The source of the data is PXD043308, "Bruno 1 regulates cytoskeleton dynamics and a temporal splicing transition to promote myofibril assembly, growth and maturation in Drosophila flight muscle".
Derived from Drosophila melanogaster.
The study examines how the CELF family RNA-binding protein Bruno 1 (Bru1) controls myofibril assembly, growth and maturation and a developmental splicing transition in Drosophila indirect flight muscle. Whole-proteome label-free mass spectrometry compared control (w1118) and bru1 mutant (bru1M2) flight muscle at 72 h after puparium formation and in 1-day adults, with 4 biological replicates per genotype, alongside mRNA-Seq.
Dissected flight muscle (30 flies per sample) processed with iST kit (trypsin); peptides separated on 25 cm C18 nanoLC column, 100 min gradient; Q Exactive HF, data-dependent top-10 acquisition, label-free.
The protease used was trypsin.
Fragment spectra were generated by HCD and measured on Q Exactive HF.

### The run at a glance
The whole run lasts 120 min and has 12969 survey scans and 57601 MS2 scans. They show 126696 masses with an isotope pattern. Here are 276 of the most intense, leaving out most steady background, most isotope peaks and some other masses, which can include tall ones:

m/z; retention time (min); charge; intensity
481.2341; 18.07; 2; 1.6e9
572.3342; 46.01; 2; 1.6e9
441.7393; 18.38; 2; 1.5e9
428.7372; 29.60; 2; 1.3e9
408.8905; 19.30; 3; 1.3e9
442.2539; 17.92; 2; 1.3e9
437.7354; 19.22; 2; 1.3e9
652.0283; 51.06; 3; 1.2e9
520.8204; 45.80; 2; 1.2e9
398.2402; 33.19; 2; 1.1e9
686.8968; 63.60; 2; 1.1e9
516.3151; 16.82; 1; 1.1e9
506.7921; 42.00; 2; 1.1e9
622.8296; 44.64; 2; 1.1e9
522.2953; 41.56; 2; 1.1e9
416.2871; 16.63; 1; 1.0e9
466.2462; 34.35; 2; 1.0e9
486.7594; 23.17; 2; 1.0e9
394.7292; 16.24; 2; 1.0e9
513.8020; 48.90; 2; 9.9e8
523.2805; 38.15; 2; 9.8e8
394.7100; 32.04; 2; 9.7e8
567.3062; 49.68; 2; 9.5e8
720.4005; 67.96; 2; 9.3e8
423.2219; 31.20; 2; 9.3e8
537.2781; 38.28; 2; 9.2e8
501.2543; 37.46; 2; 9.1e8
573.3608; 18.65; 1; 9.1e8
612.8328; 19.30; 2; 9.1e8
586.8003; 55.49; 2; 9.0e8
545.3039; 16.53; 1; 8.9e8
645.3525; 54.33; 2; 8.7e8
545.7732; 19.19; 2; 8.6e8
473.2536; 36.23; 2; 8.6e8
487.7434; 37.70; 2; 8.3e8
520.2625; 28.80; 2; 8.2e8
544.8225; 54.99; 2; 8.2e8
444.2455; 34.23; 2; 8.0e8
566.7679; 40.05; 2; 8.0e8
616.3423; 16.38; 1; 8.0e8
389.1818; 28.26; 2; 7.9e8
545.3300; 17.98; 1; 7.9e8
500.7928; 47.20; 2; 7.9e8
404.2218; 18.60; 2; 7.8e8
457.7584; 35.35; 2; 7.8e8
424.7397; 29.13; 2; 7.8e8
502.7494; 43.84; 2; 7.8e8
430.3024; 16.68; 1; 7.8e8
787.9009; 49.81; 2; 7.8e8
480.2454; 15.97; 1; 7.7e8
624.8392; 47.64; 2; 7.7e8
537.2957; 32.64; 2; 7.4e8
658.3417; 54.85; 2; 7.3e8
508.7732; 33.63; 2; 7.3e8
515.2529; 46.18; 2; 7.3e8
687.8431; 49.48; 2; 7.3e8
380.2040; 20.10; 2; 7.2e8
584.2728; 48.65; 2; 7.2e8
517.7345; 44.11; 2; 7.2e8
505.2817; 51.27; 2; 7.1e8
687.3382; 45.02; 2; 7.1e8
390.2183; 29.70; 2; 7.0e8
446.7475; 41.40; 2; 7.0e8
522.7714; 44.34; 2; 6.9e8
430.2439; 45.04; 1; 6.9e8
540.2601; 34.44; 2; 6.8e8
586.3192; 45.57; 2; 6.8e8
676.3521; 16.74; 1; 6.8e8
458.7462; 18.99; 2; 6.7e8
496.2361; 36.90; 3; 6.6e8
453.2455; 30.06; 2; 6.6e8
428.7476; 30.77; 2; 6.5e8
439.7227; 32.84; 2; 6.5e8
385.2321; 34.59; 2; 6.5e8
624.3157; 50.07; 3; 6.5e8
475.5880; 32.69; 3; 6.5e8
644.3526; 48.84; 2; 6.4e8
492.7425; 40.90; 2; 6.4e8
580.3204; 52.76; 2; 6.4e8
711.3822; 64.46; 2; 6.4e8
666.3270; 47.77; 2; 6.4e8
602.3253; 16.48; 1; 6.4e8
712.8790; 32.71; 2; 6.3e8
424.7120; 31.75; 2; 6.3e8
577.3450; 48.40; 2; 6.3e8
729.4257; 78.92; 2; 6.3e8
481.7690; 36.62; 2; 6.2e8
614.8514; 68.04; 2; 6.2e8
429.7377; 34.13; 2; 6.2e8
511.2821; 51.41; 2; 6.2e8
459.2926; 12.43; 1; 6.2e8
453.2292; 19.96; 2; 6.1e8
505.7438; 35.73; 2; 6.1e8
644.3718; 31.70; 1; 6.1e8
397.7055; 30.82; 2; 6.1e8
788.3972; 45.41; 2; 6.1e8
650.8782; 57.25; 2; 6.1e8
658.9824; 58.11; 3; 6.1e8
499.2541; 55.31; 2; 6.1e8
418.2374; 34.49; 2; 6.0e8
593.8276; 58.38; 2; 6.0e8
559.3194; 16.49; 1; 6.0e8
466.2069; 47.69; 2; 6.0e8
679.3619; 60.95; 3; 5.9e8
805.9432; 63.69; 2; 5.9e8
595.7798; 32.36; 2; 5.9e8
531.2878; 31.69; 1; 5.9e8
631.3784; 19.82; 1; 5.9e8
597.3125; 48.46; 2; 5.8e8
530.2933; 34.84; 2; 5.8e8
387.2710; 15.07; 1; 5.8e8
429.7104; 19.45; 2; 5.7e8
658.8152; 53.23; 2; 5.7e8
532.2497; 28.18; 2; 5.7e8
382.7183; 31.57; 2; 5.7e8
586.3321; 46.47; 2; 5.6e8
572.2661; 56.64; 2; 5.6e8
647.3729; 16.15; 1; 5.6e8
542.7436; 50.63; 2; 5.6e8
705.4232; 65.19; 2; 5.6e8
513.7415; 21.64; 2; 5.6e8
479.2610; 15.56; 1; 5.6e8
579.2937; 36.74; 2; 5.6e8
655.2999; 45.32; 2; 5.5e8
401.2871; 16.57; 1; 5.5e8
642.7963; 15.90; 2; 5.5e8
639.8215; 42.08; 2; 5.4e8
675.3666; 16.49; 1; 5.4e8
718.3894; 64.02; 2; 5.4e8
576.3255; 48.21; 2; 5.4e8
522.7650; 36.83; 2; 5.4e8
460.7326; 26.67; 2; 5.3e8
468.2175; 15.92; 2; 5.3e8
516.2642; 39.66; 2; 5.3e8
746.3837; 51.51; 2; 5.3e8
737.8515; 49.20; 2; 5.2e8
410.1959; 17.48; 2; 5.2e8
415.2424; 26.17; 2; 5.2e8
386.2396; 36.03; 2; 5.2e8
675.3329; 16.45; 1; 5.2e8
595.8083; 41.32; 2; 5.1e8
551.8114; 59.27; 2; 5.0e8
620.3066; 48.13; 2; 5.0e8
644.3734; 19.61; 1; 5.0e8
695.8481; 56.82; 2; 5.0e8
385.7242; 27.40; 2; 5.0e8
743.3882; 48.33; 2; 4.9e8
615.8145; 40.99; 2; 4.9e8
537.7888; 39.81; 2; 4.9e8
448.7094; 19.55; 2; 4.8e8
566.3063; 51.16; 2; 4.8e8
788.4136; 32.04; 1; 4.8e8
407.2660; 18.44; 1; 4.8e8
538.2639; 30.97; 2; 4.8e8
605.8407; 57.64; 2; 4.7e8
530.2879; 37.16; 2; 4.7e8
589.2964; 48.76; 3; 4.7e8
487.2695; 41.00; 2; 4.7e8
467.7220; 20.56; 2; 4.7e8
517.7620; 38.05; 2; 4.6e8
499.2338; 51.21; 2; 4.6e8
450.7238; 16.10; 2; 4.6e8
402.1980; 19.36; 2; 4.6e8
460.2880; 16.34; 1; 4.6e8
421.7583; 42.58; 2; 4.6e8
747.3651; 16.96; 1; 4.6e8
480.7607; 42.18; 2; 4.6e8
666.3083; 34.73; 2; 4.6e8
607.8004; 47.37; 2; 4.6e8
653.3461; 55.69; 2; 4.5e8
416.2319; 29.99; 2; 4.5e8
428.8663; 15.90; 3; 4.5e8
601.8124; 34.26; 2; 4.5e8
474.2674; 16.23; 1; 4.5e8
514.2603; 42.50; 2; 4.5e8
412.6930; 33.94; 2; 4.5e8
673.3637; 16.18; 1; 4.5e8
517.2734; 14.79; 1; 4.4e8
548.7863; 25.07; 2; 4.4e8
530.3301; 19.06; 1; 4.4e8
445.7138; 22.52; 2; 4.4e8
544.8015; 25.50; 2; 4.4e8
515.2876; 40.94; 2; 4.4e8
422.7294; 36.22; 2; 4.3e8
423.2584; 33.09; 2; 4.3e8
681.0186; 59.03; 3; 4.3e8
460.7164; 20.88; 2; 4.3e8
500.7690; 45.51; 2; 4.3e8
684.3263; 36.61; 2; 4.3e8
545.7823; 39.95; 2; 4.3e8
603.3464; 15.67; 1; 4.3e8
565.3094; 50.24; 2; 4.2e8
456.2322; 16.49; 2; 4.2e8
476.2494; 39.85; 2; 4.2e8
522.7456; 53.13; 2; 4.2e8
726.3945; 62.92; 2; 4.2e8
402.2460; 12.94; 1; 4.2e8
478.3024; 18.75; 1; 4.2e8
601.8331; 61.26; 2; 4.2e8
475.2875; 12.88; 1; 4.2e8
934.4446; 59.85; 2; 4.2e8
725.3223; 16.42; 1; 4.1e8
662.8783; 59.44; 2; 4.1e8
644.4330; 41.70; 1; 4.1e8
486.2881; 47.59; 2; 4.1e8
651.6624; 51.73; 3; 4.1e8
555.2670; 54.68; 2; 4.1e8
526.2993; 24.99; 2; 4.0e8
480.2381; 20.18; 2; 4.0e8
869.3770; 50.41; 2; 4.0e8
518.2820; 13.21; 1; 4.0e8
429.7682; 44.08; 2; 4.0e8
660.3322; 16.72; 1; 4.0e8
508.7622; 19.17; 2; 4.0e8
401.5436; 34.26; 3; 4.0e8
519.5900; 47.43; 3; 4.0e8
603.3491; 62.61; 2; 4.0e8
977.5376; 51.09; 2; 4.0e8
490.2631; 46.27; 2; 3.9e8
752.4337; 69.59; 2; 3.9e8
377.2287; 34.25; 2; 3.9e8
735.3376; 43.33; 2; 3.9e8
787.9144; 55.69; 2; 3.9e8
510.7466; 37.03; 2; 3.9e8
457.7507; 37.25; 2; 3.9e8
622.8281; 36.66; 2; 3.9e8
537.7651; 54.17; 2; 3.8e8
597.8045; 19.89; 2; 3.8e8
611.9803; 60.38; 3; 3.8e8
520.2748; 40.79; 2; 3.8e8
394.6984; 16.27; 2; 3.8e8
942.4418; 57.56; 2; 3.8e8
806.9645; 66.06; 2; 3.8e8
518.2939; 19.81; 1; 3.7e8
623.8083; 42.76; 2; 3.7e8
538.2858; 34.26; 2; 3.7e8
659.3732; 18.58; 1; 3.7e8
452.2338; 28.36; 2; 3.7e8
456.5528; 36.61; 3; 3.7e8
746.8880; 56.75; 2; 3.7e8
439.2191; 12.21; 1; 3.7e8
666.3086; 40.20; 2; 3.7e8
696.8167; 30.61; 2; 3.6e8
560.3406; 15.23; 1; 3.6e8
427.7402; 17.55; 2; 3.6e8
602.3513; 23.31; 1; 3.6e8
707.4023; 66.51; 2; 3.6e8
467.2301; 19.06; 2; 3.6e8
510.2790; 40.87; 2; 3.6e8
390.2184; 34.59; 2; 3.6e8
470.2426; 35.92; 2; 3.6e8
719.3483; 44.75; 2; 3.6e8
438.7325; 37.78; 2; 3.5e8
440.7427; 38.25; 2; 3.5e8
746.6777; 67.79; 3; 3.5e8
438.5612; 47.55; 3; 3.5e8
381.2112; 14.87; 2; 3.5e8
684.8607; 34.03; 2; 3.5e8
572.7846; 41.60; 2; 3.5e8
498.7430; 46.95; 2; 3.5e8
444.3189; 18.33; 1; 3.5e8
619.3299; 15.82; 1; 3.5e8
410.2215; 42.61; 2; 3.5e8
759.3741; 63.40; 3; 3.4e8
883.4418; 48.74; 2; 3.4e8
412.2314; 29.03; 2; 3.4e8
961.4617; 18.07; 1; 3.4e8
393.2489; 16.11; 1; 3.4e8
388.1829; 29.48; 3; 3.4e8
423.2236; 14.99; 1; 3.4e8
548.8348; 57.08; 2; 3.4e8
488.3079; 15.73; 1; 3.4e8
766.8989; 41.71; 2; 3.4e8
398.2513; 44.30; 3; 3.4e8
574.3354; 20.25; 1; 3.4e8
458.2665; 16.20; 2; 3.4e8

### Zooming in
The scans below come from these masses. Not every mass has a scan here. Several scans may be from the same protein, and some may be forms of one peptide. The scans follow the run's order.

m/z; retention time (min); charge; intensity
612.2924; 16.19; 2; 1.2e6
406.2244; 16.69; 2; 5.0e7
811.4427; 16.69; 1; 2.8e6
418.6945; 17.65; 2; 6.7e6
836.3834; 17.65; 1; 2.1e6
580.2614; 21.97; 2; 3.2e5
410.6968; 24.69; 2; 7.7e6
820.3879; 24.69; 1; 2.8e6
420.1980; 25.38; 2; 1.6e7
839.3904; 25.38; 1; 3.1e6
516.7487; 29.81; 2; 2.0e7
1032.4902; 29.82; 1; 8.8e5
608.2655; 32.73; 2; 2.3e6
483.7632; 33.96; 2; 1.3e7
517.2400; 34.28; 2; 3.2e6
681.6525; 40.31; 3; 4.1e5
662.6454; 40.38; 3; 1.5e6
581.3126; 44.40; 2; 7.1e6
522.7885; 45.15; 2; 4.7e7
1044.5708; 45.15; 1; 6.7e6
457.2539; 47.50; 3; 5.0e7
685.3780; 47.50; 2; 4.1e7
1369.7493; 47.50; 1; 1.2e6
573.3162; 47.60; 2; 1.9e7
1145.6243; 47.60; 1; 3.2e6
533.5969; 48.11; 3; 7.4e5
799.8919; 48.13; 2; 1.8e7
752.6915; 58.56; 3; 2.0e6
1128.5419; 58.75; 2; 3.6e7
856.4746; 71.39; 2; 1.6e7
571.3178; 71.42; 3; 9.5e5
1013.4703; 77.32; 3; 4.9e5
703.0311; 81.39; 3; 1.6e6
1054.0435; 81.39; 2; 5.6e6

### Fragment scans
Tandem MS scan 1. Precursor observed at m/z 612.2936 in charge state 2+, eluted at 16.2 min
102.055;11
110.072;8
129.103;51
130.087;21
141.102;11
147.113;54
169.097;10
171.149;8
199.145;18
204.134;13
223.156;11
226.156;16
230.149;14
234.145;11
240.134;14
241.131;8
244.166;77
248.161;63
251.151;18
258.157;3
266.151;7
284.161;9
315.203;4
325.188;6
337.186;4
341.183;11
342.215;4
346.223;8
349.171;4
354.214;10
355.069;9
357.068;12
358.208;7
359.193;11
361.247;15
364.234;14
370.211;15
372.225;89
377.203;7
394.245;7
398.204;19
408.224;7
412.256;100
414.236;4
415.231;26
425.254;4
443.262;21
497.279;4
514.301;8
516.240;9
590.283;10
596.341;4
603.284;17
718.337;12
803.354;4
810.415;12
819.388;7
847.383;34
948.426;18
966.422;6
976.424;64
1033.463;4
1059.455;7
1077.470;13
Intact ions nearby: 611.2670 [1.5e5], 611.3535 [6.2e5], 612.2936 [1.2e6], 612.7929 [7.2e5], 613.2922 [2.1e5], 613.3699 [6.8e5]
Peaks accounted for: 102.06 [imm. E]; 129.10 [y1-H2O]; 130.09 [y1-NH3]; 147.11 [y1]; 230.15 [y2-H2O]; 241.13 [b2-NH3]; 248.16 [y2]; 258.16 [b2]; 359.19 [y3-H2O]; 377.20 [y3]; 516.24 [b4]; 603.28 [precursor-H2O++]; 718.34 [b6]; 819.39 [a7]; 847.38 [b7]; 948.43 [a8]; 966.42 [y8]; 976.42 [b8]; 1059.46 [b9-H2O]; 1077.47 [b9]
Potential peptides:
* TREETTEETK	0.99

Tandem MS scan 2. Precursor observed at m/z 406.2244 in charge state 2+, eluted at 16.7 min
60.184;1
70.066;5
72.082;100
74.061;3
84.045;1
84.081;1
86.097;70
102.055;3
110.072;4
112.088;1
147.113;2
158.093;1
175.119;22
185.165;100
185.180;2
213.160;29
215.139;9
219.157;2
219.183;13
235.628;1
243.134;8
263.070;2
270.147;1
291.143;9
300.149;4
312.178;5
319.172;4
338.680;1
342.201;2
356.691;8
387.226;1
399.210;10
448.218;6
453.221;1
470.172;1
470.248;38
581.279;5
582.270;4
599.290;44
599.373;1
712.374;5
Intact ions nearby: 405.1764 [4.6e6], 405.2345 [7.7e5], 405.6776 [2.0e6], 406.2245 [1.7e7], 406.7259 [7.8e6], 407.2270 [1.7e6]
Peaks accounted for: 72.08 [imm. V]; 84.05 [imm. E-H2O]; 86.10 [imm. L/I]; 102.06 [imm. E]; 110.07 [imm. H]; 112.09 [imm. R-NH3]; 158.09 [y1-NH3]; 175.12 [y1]; 185.17 [a2]; 213.16 [b2]; 215.14 [internal LE-CO]; 235.63 [y4++]; 243.13 [internal LE]; 291.14 [y5-H2O++]; 300.15 [y5++]; 312.18 [y2]; 319.17 [b6++]; 342.20 [b3]; 356.69 [y6++]; 399.21 [y3]; 453.22 [y4-NH3]; 470.25 [y4]; 581.28 [y5-H2O]; 599.29 [y5]; 712.37 [y6]
Potential peptides:
* VLEASHR	0.99

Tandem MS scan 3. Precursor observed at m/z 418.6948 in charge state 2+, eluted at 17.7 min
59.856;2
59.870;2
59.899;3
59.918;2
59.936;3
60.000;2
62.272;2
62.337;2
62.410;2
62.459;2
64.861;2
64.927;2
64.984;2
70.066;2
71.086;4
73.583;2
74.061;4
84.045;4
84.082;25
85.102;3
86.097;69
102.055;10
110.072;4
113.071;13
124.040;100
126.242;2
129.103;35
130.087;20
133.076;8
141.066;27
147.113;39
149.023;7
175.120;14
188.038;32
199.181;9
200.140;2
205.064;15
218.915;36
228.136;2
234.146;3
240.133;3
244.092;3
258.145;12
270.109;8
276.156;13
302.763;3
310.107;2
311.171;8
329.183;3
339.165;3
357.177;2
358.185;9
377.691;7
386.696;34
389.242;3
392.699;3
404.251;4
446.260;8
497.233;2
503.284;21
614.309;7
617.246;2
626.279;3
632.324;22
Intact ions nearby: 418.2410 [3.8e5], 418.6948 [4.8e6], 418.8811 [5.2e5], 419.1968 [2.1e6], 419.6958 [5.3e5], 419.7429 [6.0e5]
Peaks accounted for: 84.05 [imm. E-H2O]; 84.08 [imm. K-NH3]; 86.10 [imm. L/I]; 102.06 [imm. E]; 129.10 [y1-H2O]; 130.09 [y1-NH3]; 141.07 [b2-CH4SO]; 147.11 [y1]; 205.06 [b2]; 228.14 [internal GGL]; 244.09 [internal EGG]; 258.15 [y2-H2O]; 270.11 [b3-CH4SO]; 276.16 [y2]; 357.18 [internal EGGL]; 386.70 [precursor-CH4SO++]; 389.24 [y3]; 446.26 [y4]; 497.23 [b6-CH4SO]; 503.28 [y5]; 614.31 [y6-H2O]; 626.28 [b7-CH4SO]; 632.32 [y6]
Potential peptides:
* GM(ox)EGGLEK	0.99

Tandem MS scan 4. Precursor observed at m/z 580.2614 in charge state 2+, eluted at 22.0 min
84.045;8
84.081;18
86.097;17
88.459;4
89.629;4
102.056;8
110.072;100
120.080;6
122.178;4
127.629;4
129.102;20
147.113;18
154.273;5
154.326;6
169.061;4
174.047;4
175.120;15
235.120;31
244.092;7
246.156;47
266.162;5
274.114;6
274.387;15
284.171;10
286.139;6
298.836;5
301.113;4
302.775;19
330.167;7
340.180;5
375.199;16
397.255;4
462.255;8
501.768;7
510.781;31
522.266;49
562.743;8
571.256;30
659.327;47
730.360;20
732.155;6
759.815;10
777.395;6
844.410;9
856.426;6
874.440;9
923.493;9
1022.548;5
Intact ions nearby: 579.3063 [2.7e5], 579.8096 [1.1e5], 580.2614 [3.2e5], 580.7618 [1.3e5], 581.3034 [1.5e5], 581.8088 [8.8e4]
Peaks accounted for: 84.05 [imm. E-H2O]; 102.06 [a1]; 110.07 [imm. H]; 120.08 [imm. F]; 169.06 [b2-H2O]; 175.12 [y1]; 244.09 [internal EN]; 246.16 [y2]; 301.11 [internal GEN]; 330.17 [y5++]; 375.20 [y3]; 522.27 [y4]; 571.26 [precursor-H2O++]; 659.33 [y5]; 730.36 [y6]; 844.41 [y7]
Potential peptides:
* EGENAHFEAR	0.99

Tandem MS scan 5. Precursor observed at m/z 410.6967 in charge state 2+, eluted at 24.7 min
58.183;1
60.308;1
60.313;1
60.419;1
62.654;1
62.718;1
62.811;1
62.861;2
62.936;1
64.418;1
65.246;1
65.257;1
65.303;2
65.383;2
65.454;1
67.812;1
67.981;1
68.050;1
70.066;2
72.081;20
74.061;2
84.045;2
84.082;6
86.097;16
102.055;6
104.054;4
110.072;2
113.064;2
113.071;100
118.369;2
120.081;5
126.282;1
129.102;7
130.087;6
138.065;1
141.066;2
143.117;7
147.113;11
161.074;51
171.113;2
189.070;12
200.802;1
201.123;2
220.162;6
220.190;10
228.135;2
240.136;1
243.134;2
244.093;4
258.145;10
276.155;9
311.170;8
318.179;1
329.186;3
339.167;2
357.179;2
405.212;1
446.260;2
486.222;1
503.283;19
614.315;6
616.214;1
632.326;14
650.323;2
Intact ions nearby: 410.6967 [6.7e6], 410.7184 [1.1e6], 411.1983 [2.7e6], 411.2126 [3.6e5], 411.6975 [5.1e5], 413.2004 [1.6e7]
Against scan 3, this peptide measures about 16.00 Da lighter. Shared peaks include that scan's y1, y2, y4, y5 and y6. Shifted by that mass: that scan's b2 to 189.07.
Peaks accounted for: 84.05 [imm. E-H2O]; 84.08 [imm. K-NH3]; 86.10 [imm. L/I]; 102.06 [imm. E]; 104.05 [imm. M]; 129.10 [y1-H2O]; 130.09 [y1-NH3]; 143.12 [internal GL-CO]; 147.11 [y1]; 161.07 [a2]; 171.11 [internal GL]; 189.07 [b2]; 228.14 [internal GGL]; 243.13 [internal LE]; 244.09 [internal EGG]; 258.15 [y2-H2O]; 276.16 [y2]; 357.18 [internal EGGL]; 446.26 [y4]; 503.28 [y5]; 614.32 [y6-H2O]; 632.33 [y6]
Potential peptides:
* GMEGGLEK	0.99

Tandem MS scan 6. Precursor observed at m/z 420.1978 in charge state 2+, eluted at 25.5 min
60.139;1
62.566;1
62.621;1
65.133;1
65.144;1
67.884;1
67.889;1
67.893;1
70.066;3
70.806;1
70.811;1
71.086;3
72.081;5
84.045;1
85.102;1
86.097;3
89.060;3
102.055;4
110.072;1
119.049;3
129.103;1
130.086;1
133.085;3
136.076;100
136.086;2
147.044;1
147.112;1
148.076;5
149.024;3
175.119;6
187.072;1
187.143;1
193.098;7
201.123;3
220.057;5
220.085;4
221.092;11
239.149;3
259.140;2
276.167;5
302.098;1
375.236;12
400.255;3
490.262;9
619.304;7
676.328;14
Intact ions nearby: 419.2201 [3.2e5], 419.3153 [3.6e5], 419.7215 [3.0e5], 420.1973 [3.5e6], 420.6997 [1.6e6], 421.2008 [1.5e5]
Peaks accounted for: 72.08 [imm. V]; 84.05 [imm. E-H2O]; 102.06 [imm. E]; 136.08 [imm. Y]; 175.12 [y1]; 187.07 [internal GE]; 193.10 [a2]; 201.12 [internal VT]; 221.09 [b2]; 259.14 [y2-NH3]; 276.17 [y2]; 302.10 [internal GED]; 375.24 [y3]; 490.26 [y4]; 619.30 [y5]; 676.33 [y6]
Potential peptides:
* YGEDVTR	0.99

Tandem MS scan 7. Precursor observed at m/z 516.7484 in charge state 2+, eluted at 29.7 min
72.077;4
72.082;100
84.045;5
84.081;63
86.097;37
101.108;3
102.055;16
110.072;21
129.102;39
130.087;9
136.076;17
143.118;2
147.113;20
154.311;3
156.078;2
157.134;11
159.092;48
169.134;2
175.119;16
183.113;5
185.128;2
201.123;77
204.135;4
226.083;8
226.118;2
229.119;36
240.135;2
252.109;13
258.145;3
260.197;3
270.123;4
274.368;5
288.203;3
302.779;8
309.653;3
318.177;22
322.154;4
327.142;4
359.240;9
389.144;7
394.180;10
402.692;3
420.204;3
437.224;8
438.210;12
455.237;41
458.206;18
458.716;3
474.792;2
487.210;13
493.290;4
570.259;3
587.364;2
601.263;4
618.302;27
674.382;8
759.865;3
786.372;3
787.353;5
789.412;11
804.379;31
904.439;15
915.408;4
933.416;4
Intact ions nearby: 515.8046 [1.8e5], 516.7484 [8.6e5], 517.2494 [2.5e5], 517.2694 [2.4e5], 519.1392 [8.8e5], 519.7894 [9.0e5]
Peaks accounted for: 72.08 [imm. V]; 84.05 [imm. E-H2O]; 84.08 [imm. K-NH3]; 101.11 [imm. K]; 102.06 [imm. E]; 110.07 [imm. H]; 129.10 [y1-H2O]; 130.09 [y1-NH3]; 136.08 [imm. Y]; 147.11 [y1]; 159.09 [imm. W]; 201.12 [a2]; 204.14 [y2]; 229.12 [b2]; 252.11 [internal HN]; 309.65 [y5++]; 318.18 [y3]; 394.18 [y6-NH3++]; 402.69 [y6++]; 437.22 [y4-H2O]; 438.21 [y4-NH3]; 455.24 [y4]; 458.21 [y7-H2O++]; 487.21 [internal WYH]; 618.30 [y5]; 787.35 [y6-NH3]; 804.38 [y6]; 915.41 [y7-H2O]; 933.42 [y7]
Potential peptides:
* VEWYHNGK	0.99

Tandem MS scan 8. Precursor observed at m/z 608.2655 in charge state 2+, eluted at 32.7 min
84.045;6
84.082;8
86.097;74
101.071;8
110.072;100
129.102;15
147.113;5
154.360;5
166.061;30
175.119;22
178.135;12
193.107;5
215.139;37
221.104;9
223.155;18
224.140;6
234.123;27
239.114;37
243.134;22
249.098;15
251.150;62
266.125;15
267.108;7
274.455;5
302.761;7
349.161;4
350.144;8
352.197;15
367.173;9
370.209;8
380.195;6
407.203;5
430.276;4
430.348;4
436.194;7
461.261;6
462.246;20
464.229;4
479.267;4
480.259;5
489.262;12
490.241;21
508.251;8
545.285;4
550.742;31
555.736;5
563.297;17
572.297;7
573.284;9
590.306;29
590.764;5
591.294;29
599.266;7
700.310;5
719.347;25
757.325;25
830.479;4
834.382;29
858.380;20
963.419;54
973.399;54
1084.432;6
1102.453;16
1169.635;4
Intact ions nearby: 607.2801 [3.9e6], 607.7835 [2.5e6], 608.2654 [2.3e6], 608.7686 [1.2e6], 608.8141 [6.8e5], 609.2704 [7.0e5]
Peaks accounted for: 84.05 [imm. E-H2O]; 86.10 [imm. L/I]; 175.12 [y1]; 215.14 [a2]; 243.13 [b2]; 436.19 [y3]; 599.27 [y4]; 700.31 [y5]; 757.33 [y6]; 858.38 [y7]; 973.40 [y8]; 1084.43 [y9-H2O]; 1102.45 [y9]
Potential peptides:
* IEDTGTYTC(cam)R	0.90

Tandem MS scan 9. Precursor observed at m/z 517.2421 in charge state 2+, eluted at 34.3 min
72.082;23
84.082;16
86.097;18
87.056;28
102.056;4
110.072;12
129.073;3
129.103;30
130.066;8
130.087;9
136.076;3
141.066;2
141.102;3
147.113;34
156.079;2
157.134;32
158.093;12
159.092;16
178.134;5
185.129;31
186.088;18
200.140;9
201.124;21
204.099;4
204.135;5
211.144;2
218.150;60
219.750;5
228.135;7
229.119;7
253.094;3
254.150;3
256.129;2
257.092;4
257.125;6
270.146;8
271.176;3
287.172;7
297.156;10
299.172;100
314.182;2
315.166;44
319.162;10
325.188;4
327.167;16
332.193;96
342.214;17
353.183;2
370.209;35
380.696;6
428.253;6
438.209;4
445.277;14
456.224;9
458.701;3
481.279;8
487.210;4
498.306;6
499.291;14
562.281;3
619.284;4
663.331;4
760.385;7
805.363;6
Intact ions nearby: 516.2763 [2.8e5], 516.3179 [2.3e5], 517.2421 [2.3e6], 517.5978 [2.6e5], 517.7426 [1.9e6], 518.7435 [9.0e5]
Relative to scan 7, the neutral mass is about 0.99 Da heavier. The peaks in common include that scan's b2, y1 and y2. Moved by the same mass: scan 7's y3 to 319.16, y4 to 456.22, y5 to 619.28, y6 to 805.36.
Peaks accounted for: 72.08 [imm. V]; 84.08 [imm. K-NH3]; 102.06 [imm. E]; 110.07 [imm. H]; 129.10 [y1-H2O]; 130.09 [y1-NH3]; 136.08 [imm. Y]; 147.11 [y1]; 159.09 [imm. W]; 201.12 [a2]; 204.14 [y2]; 229.12 [b2]; 319.16 [y3]; 438.21 [y4-H2O]; 456.22 [y4]; 458.70 [y7-H2O++]; 619.28 [y5]; 805.36 [y6]
Potential peptides:
* VEWYHN(deam)GK	0.95

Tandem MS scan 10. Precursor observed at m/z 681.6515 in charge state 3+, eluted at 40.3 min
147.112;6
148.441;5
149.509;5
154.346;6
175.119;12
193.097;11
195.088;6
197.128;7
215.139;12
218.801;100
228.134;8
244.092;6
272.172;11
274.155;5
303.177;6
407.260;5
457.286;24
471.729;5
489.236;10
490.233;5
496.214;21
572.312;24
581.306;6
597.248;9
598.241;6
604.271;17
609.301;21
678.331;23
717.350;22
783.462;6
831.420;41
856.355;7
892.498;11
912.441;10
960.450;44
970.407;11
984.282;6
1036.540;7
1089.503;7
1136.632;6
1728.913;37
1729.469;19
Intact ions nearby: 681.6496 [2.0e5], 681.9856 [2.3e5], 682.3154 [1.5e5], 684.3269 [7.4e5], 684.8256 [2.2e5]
Peaks accounted for: 175.12 [y1]; 195.09 [b2]; 228.13 [internal NL]; 272.17 [y2]; 457.29 [y3]; 471.73 [y7-H2O++]; 496.21 [b5]; 572.31 [y4]; 581.31 [a6]; 609.30 [b6]; 678.33 [b7-H2O]; 831.42 [y6]; 856.36 [b8]; 960.45 [y7]; 970.41 [b9]
Potential peptides:
* HGTAEISC(cam)NLEC(cam)VDK(cam)PR	0.75

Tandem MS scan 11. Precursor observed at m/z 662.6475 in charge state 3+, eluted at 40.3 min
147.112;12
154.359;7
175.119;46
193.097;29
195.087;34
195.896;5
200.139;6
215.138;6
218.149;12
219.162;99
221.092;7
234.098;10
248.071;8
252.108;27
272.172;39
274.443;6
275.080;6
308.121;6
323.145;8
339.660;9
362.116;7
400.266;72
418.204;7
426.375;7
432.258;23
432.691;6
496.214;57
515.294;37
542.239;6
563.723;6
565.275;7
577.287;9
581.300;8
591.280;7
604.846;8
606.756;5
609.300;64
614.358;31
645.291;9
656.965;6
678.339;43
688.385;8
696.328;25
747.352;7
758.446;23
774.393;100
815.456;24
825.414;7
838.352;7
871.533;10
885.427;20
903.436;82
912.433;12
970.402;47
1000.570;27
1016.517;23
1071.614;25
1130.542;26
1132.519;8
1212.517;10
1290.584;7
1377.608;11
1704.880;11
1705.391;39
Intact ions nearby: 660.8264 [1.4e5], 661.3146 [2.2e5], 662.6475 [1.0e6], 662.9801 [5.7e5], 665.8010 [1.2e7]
Peaks accounted for: 175.12 [y1]; 195.09 [b2]; 248.07 [internal SC(cam)]; 272.17 [y2]; 275.08 [internal C(cam)N]; 339.66 [b7-H2O++]; 400.27 [y3]; 496.21 [b5]; 515.29 [y4]; 542.24 [b10++]; 581.30 [a6]; 591.28 [b6-H2O]; 609.30 [b6]; 614.36 [y5]; 656.97 [precursor-NH3+++]; 696.33 [b7]; 774.39 [y6]; 838.35 [b8-H2O]; 885.43 [y7-H2O]; 903.44 [y7]; 970.40 [b9]; 1016.52 [y8]; 1130.54 [y9]; 1212.52 [b11]; 1290.58 [y10]; 1377.61 [y11]
Potential peptides:
* HGTAEISC(cam)NLEC(cam)VDKPR	0.99

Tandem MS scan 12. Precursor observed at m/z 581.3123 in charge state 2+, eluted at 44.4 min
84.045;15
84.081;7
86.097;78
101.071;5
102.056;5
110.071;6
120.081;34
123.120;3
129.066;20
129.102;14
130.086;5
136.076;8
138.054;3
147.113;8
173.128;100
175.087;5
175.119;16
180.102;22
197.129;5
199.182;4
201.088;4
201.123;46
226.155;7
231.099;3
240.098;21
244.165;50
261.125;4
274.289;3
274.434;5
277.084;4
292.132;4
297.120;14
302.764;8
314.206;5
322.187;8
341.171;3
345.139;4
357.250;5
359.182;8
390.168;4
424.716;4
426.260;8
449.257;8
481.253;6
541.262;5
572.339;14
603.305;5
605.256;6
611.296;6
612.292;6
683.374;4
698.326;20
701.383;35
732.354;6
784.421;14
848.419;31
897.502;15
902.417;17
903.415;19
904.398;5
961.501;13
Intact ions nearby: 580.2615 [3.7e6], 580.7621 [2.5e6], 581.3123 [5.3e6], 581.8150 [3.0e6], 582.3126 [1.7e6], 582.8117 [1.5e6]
Peaks accounted for: 84.05 [imm. E-H2O]; 84.08 [imm. K-NH3]; 86.10 [imm. L/I]; 101.07 [imm. Q]; 102.06 [imm. E]; 129.10 [y1-H2O]; 130.09 [y1-NH3]; 147.11 [y1]; 173.13 [a2]; 201.12 [b2]; 226.16 [y2-H2O]; 244.17 [y2]; 261.13 [internal IM(ox)]; 277.08 [internal M(ox)E]; 314.21 [b3]; 345.14 [internal ESQ]; 357.25 [y3]; 390.17 [internal IM(ox)E]; 424.72 [y7++]; 449.26 [y8-CH4SO++]; 481.25 [y8++]; 572.34 [y5]; 683.37 [y6-H2O]; 701.38 [y6]; 784.42 [y7-CH4SO]; 848.42 [y7]; 897.50 [y8-CH4SO]; 961.50 [y8]
Potential peptides:
* SIIM(ox)ESQLPK	0.99

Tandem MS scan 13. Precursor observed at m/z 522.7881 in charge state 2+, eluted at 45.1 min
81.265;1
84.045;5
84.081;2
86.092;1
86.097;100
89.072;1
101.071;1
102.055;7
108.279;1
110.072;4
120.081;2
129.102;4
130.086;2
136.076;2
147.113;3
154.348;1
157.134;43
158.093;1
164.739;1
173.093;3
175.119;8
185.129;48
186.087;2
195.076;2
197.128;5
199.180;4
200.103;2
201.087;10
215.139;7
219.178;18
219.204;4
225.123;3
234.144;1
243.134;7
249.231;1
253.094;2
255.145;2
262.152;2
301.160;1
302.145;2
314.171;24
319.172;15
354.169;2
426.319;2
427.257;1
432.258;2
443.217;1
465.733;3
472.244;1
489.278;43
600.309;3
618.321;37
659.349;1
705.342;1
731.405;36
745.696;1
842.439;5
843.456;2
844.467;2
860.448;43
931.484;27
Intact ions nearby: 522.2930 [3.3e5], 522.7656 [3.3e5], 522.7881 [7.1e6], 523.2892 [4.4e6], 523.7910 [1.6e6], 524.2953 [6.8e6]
Peaks accounted for: 84.05 [imm. E-H2O]; 86.10 [imm. L/I]; 102.06 [imm. E]; 157.13 [a2]; 158.09 [y1-NH3]; 173.09 [internal AE-CO]; 175.12 [y1]; 185.13 [b2]; 201.09 [internal AE]; 215.14 [internal EL-CO]; 225.12 [internal EL-H2O]; 243.13 [internal EL]; 262.15 [y2]; 301.16 [y3-H2O]; 302.15 [y3-NH3]; 314.17 [b3]; 319.17 [y3]; 427.26 [b4]; 432.26 [y4]; 443.22 [internal AELE]; 489.28 [y5]; 600.31 [y6-H2O]; 618.32 [y6]; 731.41 [y7]; 842.44 [y8-H2O]; 860.45 [y8]; 931.48 [y9]
Potential peptides:
* IAELEGLGSR	0.99

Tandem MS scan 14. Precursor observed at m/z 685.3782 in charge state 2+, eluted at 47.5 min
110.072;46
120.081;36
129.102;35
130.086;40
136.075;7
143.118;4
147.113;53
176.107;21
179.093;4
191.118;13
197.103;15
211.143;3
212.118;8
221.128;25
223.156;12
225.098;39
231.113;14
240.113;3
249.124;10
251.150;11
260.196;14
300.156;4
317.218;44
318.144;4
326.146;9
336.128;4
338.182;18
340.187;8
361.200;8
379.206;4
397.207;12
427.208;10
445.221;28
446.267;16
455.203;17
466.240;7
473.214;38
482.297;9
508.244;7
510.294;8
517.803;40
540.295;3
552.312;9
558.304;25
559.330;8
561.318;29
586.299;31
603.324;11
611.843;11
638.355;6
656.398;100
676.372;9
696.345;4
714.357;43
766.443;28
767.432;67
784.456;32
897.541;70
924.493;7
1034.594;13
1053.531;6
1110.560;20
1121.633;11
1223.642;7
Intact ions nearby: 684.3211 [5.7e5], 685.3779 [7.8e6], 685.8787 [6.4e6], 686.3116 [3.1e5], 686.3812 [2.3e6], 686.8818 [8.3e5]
Peaks accounted for: 110.07 [imm. H]; 120.08 [imm. F]; 129.10 [y1-H2O]; 130.09 [y1-NH3]; 147.11 [y1]; 197.10 [internal SH-CO]; 211.14 [internal PL]; 221.13 [a2]; 223.16 [internal HI-CO]; 225.10 [internal SH]; 231.11 [b2-H2O]; 249.12 [b2]; 251.15 [internal HI]; 260.20 [y2]; 300.16 [internal LEG]; 317.22 [y3]; 318.14 [b3-H2O]; 326.15 [internal TSH]; 338.18 [internal SHI]; 340.19 [internal PLE]; 379.21 [internal HIQ]; 397.21 [b7-H2O++]; 445.22 [a4]; 455.20 [b4-H2O]; 466.24 [internal SHIQ]; 473.21 [b4]; 510.29 [internal PLEGL]; 517.80 [y9++]; 552.31 [y10-H2O++]; 558.30 [a5]; 561.32 [y10++]; 586.30 [b5]; 603.32 [b11-H2O++]; 611.84 [y11++]; 656.40 [y6]; 676.37 [precursor-H2O++]; 696.35 [b6-H2O]; 714.36 [b6]; 766.44 [y7-H2O]; 767.43 [y7-NH3]; 784.46 [y7]; 897.54 [y8]; 924.49 [b8]; 1034.59 [y9]; 1053.53 [b9]; 1110.56 [b10]; 1121.63 [y10]; 1223.64 [b11]
Potential peptides:
* FTSHIQPLEGLK	0.99

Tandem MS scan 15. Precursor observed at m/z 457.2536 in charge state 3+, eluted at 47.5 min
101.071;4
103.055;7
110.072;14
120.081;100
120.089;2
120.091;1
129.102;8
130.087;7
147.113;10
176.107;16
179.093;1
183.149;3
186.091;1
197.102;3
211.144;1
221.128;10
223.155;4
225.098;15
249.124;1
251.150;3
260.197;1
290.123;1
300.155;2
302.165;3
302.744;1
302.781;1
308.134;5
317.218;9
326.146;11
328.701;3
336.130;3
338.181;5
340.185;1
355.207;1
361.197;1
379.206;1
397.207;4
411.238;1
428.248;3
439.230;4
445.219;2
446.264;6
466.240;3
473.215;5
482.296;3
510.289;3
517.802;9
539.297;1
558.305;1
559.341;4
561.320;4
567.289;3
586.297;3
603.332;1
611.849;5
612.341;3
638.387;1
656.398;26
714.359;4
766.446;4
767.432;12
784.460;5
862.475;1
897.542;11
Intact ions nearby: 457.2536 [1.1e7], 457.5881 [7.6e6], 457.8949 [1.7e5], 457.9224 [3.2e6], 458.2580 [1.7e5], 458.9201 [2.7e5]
Same neutral mass as scan 14, at another charge and at about the same time. Shared peaks include that scan's y2, y3, y6, y7, y8, y9++, y10++ and y11++.
Peaks accounted for: 101.07 [imm. Q]; 110.07 [imm. H]; 120.08 [imm. F]; 129.10 [y1-H2O]; 130.09 [y1-NH3]; 147.11 [y1]; 183.15 [internal PL-CO]; 197.10 [internal SH-CO]; 211.14 [internal PL]; 221.13 [a2]; 223.16 [internal HI-CO]; 225.10 [internal SH]; 249.12 [b2]; 251.15 [internal HI]; 260.20 [y2]; 300.16 [internal LEG]; 308.13 [internal TSH-H2O]; 317.22 [y3]; 326.15 [internal TSH]; 328.70 [y6++]; 338.18 [internal SHI]; 340.19 [internal PLE]; 397.21 [b7-H2O++]; 428.25 [y4-H2O]; 439.23 [internal TSHI]; 445.22 [a4]; 446.26 [y4]; 466.24 [internal SHIQ]; 473.22 [b4]; 510.29 [internal PLEGL]; 517.80 [y9++]; 558.31 [a5]; 559.34 [y5]; 561.32 [y10++]; 586.30 [b5]; 603.33 [y11-NH3++]; 611.85 [y11++]; 638.39 [y6-H2O]; 656.40 [y6]; 714.36 [b6]; 766.45 [y7-H2O]; 767.43 [y7-NH3]; 784.46 [y7]; 897.54 [y8]
Potential peptides:
* FTSHIQPLEGLK	0.99

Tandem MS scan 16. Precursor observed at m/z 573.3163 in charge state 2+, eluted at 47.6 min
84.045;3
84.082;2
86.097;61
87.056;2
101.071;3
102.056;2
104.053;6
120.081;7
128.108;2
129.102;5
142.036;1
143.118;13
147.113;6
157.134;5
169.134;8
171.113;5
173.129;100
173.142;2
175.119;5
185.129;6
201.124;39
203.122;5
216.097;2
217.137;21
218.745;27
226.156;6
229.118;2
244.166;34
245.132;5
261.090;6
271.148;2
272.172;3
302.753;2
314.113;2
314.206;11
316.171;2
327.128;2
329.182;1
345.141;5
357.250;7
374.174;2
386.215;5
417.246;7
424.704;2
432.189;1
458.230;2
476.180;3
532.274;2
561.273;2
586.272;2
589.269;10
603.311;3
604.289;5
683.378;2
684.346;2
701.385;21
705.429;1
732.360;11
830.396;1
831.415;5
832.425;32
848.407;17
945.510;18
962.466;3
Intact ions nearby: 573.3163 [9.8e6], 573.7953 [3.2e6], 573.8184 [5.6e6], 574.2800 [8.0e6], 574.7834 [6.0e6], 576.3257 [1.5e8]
Compared with scan 12, this peptide measures about 15.99 Da lighter. Shared peaks include scan 12's b2, b3, y1, y2, y3 and y6. Shifted by that mass: that scan's y7 to 832.43, y8 to 945.51.
Peaks accounted for: 84.05 [imm. E-H2O]; 84.08 [imm. K-NH3]; 86.10 [imm. L/I]; 101.07 [imm. Q]; 102.06 [imm. E]; 104.05 [imm. M]; 129.10 [y1-H2O]; 147.11 [y1]; 173.13 [a2]; 201.12 [b2]; 216.10 [internal SQ]; 217.14 [internal IM-CO]; 226.16 [y2-H2O]; 244.17 [y2]; 245.13 [internal IM]; 261.09 [internal ME]; 314.21 [b3]; 327.13 [internal ESQ-H2O]; 329.18 [internal SQL]; 345.14 [internal ESQ]; 357.25 [y3]; 374.17 [internal IME]; 476.18 [internal MESQ]; 683.38 [y6-H2O]; 701.39 [y6]; 832.43 [y7]; 945.51 [y8]
Potential peptides:
* SIIMESQLPK	0.99
Likely co-fragmented peptide: LAMVEADLER (2+), giving 175.12 [y1]; 185.13 [b2]; 316.17 [b3]; 417.25 [y3]; 532.27 [y4]; 603.31 [y5]; 962.47 [y8]

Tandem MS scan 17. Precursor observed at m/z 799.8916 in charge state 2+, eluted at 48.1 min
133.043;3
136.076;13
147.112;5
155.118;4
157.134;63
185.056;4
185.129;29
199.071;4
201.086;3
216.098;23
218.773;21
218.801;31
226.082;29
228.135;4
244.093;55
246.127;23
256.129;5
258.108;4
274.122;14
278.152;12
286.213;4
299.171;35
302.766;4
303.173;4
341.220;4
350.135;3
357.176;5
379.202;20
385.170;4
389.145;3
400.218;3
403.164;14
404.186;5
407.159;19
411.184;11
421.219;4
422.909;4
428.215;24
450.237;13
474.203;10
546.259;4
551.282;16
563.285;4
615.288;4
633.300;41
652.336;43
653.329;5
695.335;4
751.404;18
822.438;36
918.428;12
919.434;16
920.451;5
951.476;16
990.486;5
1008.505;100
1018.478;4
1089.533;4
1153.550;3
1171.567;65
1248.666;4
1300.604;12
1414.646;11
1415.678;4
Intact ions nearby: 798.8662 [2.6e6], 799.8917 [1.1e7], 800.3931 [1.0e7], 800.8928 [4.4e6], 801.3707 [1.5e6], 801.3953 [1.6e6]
Peaks accounted for: 136.08 [imm. Y]; 147.11 [y1]; 157.13 [a2]; 185.13 [b2]; 201.09 [internal EA]; 216.10 [internal NE-CO]; 226.08 [internal NE-H2O]; 228.14 [internal IN]; 244.09 [internal NE]; 258.11 [internal GEA]; 278.15 [y2]; 299.17 [b3]; 350.14 [internal EYG]; 357.18 [internal INE]; 379.20 [y3]; 389.15 [internal NEY-H2O]; 400.22 [a4]; 407.16 [internal NEY]; 411.18 [b4-NH3]; 428.22 [b4]; 450.24 [y4]; 551.28 [y5]; 652.34 [y6]; 751.40 [y7]; 822.44 [y8]; 951.48 [y9]; 990.49 [y10-H2O]; 1008.51 [y10]; 1153.55 [y11-H2O]; 1171.57 [y11]; 1300.60 [y12]; 1414.65 [y13]
Potential peptides:
* AINEYGEAVTTATMK	0.99

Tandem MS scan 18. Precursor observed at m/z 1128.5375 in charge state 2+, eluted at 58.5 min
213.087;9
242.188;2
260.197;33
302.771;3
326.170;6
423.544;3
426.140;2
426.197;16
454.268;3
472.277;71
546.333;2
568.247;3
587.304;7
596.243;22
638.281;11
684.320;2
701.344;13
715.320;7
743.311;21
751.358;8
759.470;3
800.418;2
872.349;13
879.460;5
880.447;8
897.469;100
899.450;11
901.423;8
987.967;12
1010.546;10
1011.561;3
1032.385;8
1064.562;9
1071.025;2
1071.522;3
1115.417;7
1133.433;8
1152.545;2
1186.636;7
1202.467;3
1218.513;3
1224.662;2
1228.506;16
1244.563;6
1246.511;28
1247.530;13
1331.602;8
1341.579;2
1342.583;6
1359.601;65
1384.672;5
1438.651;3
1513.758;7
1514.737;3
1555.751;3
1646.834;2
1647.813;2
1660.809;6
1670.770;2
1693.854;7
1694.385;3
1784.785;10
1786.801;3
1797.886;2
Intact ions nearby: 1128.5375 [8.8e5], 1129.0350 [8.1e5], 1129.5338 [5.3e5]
Peaks accounted for: 213.09 [internal DP]; 242.19 [y2-H2O]; 260.20 [y2]; 326.17 [internal PDL]; 426.20 [internal PVND]; 454.27 [y4-H2O]; 472.28 [y4]; 568.25 [a6]; 587.30 [y5]; 596.24 [b6]; 638.28 [internal PVNDPD]; 684.32 [y6-NH3]; 701.34 [y6]; 715.32 [a7]; 743.31 [b7]; 800.42 [y7]; 872.35 [b8]; 879.46 [y8-H2O]; 880.45 [y8-NH3]; 897.47 [y8]; 899.45 [y15++]; 1010.55 [y9]; 1032.39 [b9]; 1071.03 [y19++]; 1071.52 [y19++ 13C]; 1115.42 [b10-H2O]; 1133.43 [b10]; 1228.51 [b11-H2O]; 1246.51 [b11]; 1331.60 [a12]; 1341.58 [b12-H2O]; 1342.58 [b12-NH3]; 1359.60 [b12]; 1438.65 [b13-H2O]; 1513.76 [y13]; 1660.81 [y14]; 1784.79 [b16]; 1797.89 [y15]
Potential peptides:
* DGQSAHFEC(cam)TLIPVNDPDLK	0.99

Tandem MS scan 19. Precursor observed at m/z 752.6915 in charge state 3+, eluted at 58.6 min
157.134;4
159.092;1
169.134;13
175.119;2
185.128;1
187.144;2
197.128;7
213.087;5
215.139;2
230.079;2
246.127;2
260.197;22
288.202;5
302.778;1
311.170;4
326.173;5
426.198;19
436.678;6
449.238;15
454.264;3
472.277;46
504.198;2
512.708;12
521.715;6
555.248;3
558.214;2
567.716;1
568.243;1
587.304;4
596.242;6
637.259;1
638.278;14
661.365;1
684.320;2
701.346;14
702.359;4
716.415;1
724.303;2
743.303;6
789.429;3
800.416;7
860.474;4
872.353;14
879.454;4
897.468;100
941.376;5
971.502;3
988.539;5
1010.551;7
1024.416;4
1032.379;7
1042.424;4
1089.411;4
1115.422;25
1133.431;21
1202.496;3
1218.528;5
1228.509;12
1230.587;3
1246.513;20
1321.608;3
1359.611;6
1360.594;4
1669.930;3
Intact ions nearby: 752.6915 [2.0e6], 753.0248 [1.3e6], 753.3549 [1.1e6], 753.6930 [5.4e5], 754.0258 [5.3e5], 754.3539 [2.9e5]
Same neutral mass as scan 18, at another charge and at about the same time. Recurring here: that scan's b12, y2, y4, y5, y6, y7, y8 and y9.
Peaks accounted for: 169.13 [internal PV-CO]; 187.14 [internal TL-CO]; 197.13 [internal PV]; 213.09 [internal DP]; 215.14 [internal TL]; 230.08 [internal ND]; 260.20 [y2]; 311.17 [internal PVN]; 326.17 [internal PDL]; 426.20 [internal PVND]; 436.68 [b8++]; 449.24 [y8++]; 454.26 [y4-H2O]; 472.28 [y4]; 558.21 [b10-H2O++]; 568.24 [a6]; 587.30 [y5]; 596.24 [b6]; 638.28 [internal PVNDPD]; 684.32 [y6-NH3]; 701.35 [y6]; 743.30 [b7]; 800.42 [y7]; 872.35 [b8]; 879.45 [y8-H2O]; 897.47 [y8]; 1010.55 [y9]; 1032.38 [b9]; 1115.42 [b10-H2O]; 1133.43 [b10]; 1218.53 [a11]; 1228.51 [b11-H2O]; 1246.51 [b11]; 1359.61 [b12]
Potential peptides:
* DGQSAHFEC(cam)TLIPVNDPDLK	0.99

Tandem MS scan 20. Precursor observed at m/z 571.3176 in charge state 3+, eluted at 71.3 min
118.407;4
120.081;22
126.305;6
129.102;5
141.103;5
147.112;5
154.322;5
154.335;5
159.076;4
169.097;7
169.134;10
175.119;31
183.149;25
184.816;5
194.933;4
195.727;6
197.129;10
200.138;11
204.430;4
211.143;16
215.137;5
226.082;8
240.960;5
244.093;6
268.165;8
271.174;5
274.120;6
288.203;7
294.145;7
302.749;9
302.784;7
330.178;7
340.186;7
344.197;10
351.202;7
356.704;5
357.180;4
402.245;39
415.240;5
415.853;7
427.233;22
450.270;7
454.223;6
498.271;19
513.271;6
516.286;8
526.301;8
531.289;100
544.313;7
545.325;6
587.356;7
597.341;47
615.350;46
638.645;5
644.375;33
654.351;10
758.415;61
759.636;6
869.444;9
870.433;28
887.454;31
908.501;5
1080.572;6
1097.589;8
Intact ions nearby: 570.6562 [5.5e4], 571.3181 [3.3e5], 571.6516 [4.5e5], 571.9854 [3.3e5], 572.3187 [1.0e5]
Peaks accounted for: 120.08 [imm. F]; 141.10 [a2]; 169.10 [b2]; 169.13 [internal PV-CO]; 175.12 [y1]; 183.15 [internal PL-CO]; 197.13 [internal PV]; 211.14 [internal PL]; 226.08 [internal EN-H2O]; 244.09 [internal EN]; 268.17 [b3]; 271.17 [y2-NH3]; 288.20 [y2]; 340.19 [internal PLE]; 344.20 [internal PVF]; 402.25 [y3]; 415.24 [b4]; 498.27 [b5-H2O]; 513.27 [y4-H2O]; 516.29 [b5]; 531.29 [y4]; 544.31 [internal PVFTV]; 587.36 [a6]; 597.34 [b6-H2O]; 615.35 [b6]; 644.38 [y5]; 758.42 [y6]; 869.44 [y7-H2O]; 870.43 [y7-NH3]; 887.45 [y7]; 1080.57 [y9-NH3]; 1097.59 [y9]
Potential peptides:
* APVFTVPLENIENLR	0.99

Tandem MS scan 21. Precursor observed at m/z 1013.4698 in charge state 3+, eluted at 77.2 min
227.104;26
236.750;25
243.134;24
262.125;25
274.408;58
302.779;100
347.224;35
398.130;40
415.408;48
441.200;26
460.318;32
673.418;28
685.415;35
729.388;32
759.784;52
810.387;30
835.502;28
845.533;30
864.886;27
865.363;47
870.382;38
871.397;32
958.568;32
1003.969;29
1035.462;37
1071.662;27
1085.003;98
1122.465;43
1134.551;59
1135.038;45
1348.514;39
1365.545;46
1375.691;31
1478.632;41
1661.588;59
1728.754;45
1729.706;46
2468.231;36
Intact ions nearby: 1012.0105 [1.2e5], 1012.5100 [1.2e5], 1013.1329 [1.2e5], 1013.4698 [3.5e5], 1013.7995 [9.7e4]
Peaks accounted for: 870.38 [y7]; 1035.46 [y17++]; 1085.00 [y18++]; 1122.47 [y9]; 1134.55 [y19++]; 1348.51 [y11-NH3]; 1365.55 [y11]; 1478.63 [y12]; 1728.75 [y14]
Potential peptides:
* TVSDFGYVVLDISYLQDHDSGEYVC(cam)R as its M+1 isotope	0.90

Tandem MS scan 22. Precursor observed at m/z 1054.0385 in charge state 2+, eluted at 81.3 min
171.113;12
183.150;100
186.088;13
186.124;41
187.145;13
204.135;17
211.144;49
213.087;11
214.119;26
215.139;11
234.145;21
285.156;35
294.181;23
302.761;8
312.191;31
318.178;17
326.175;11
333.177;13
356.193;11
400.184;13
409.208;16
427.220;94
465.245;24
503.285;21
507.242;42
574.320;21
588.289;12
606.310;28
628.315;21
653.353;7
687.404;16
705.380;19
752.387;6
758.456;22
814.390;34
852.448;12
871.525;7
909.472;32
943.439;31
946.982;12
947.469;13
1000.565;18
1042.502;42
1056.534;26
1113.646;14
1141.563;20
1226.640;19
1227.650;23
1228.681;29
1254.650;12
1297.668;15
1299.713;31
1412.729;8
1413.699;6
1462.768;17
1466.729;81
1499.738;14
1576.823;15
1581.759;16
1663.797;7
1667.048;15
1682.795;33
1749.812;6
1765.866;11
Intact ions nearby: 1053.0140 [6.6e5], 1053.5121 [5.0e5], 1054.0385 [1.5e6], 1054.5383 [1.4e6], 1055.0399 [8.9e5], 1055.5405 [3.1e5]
Peaks accounted for: 186.12 [y2-H2O]; 187.15 [a2]; 204.14 [y2]; 215.14 [b2]; 294.18 [b3-H2O]; 312.19 [b3]; 318.18 [y3]; 427.22 [internal PITD]; 465.25 [y4]; 628.32 [y5]; 653.35 [internal PDLVVE]; 814.39 [y6]; 943.44 [y7]; 946.98 [y16++]; 1042.50 [y8]; 1141.56 [y9]; 1254.65 [y10]; 1466.73 [y12]; 1581.76 [y13]; 1682.80 [y14]
Potential peptides:
* LTPITDPDLVVEWYFNGK	0.99
Likely co-fragmented peptide: AVNASYSDAGLFGFVVSADSK (2+), giving 171.11 [b2]; 234.15 [y2]; 285.16 [b3]; 356.19 [b4]; 507.24 [y5]; 606.31 [y6]; 705.38 [y7]; 852.45 [y8]; 909.47 [y9]; 1056.53 [y10]; 1226.64 [y12]; 1499.74 [y15]

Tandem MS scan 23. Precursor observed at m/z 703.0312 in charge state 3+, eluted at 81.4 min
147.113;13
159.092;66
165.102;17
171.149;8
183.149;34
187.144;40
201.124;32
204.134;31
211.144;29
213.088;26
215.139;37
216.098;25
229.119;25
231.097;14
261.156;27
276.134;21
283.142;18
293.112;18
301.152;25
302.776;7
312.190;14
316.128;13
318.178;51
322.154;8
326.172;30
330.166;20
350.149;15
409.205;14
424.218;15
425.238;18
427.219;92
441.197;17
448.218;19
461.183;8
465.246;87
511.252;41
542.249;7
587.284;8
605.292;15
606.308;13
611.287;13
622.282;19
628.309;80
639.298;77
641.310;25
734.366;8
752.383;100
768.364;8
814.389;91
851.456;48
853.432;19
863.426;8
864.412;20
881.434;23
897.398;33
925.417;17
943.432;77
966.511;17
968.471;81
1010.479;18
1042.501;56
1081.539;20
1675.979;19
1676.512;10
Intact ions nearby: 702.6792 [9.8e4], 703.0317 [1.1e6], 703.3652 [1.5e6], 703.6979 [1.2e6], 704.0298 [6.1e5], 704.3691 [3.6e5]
Same neutral mass as scan 22, in a different charge state and at about the same time. Recurring here: scan 22's b3, y2, y3, y4, y5, y6, y7 and y8.
Peaks accounted for: 147.11 [y1]; 159.09 [imm. W]; 187.14 [a2]; 204.13 [y2]; 215.14 [b2]; 301.15 [y3-NH3]; 312.19 [b3]; 318.18 [y3]; 326.17 [internal PDL]; 330.17 [internal ITD]; 425.24 [internal PDLV]; 427.22 [internal PITD]; 441.20 [internal DPDL]; 448.22 [y4-NH3]; 465.25 [y4]; 611.29 [y5-NH3]; 628.31 [y5]; 639.30 [internal PITDPD]; 814.39 [y6]; 853.43 [b8]; 925.42 [y7-H2O]; 943.43 [y7]; 966.51 [b9]; 1042.50 [y8]
Potential peptides:
* LTPITDPDLVVEWYFNGK	0.99

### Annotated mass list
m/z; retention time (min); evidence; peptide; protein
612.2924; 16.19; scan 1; TREETTEETK; sls
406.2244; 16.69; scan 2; VLEASHR; sls
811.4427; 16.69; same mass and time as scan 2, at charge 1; VLEASHR; sls
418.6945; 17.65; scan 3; GM(ox)EGGLEK; sls
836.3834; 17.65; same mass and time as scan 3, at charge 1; GM(ox)EGGLEK; sls
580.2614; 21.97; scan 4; EGENAHFEAR; sls
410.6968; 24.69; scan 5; GMEGGLEK; sls
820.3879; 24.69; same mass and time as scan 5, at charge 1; GMEGGLEK; sls
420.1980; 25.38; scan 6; YGEDVTR; sls
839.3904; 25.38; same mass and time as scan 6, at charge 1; YGEDVTR; sls
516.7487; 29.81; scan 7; VEWYHNGK; sls
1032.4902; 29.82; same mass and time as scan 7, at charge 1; VEWYHNGK; sls
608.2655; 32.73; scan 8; IEDTGTYTC(cam)R; sls
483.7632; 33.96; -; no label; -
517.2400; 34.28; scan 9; VEWYHN(deam)GK; sls
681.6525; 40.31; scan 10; HGTAEISC(cam)NLEC(cam)VDK(cam)PR (uncertain); sls, if the peptide is right
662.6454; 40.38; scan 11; HGTAEISC(cam)NLEC(cam)VDKPR; sls
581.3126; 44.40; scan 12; SIIM(ox)ESQLPK; sls
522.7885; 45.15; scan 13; IAELEGLGSR; sls
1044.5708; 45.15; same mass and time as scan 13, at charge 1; IAELEGLGSR; sls
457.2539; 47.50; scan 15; FTSHIQPLEGLK; sls
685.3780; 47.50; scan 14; FTSHIQPLEGLK; sls
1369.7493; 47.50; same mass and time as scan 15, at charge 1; FTSHIQPLEGLK; sls
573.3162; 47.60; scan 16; SIIMESQLPK; sls
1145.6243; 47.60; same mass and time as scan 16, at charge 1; SIIMESQLPK; sls
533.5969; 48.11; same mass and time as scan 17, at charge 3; AINEYGEAVTTATMK; sls
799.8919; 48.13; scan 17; AINEYGEAVTTATMK; sls
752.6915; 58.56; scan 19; DGQSAHFEC(cam)TLIPVNDPDLK; sls
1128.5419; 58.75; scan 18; DGQSAHFEC(cam)TLIPVNDPDLK; sls
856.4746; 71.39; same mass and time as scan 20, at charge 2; APVFTVPLENIENLR; sls
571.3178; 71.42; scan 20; APVFTVPLENIENLR; sls
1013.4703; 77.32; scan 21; TVSDFGYVVLDISYLQDHDSGEYVC(cam)R as its M+1 isotope; sls
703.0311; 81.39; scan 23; LTPITDPDLVVEWYFNGK; sls
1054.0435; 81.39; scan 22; LTPITDPDLVVEWYFNGK; sls

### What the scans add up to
- Scans 1, 2, 3, 4, 5, 6, 7, 8, 9, 11, 12, 13, 14, 15, 16, 17, 18, 19, 20, 21, 22 and 23: 16 peptides of Titin (sls, Q9I7U4). These scans cover residues 3071-3077, 3096-3105, 3110-3126, 3132-3171, 3181-3206, 3287-3304, 3344-3350, 3370-3377, 3388-3397, 3400-3424, 3478-3492, 3498-3507 and 3516-3525 of its 18141 residues. Scan 10 may belong here too.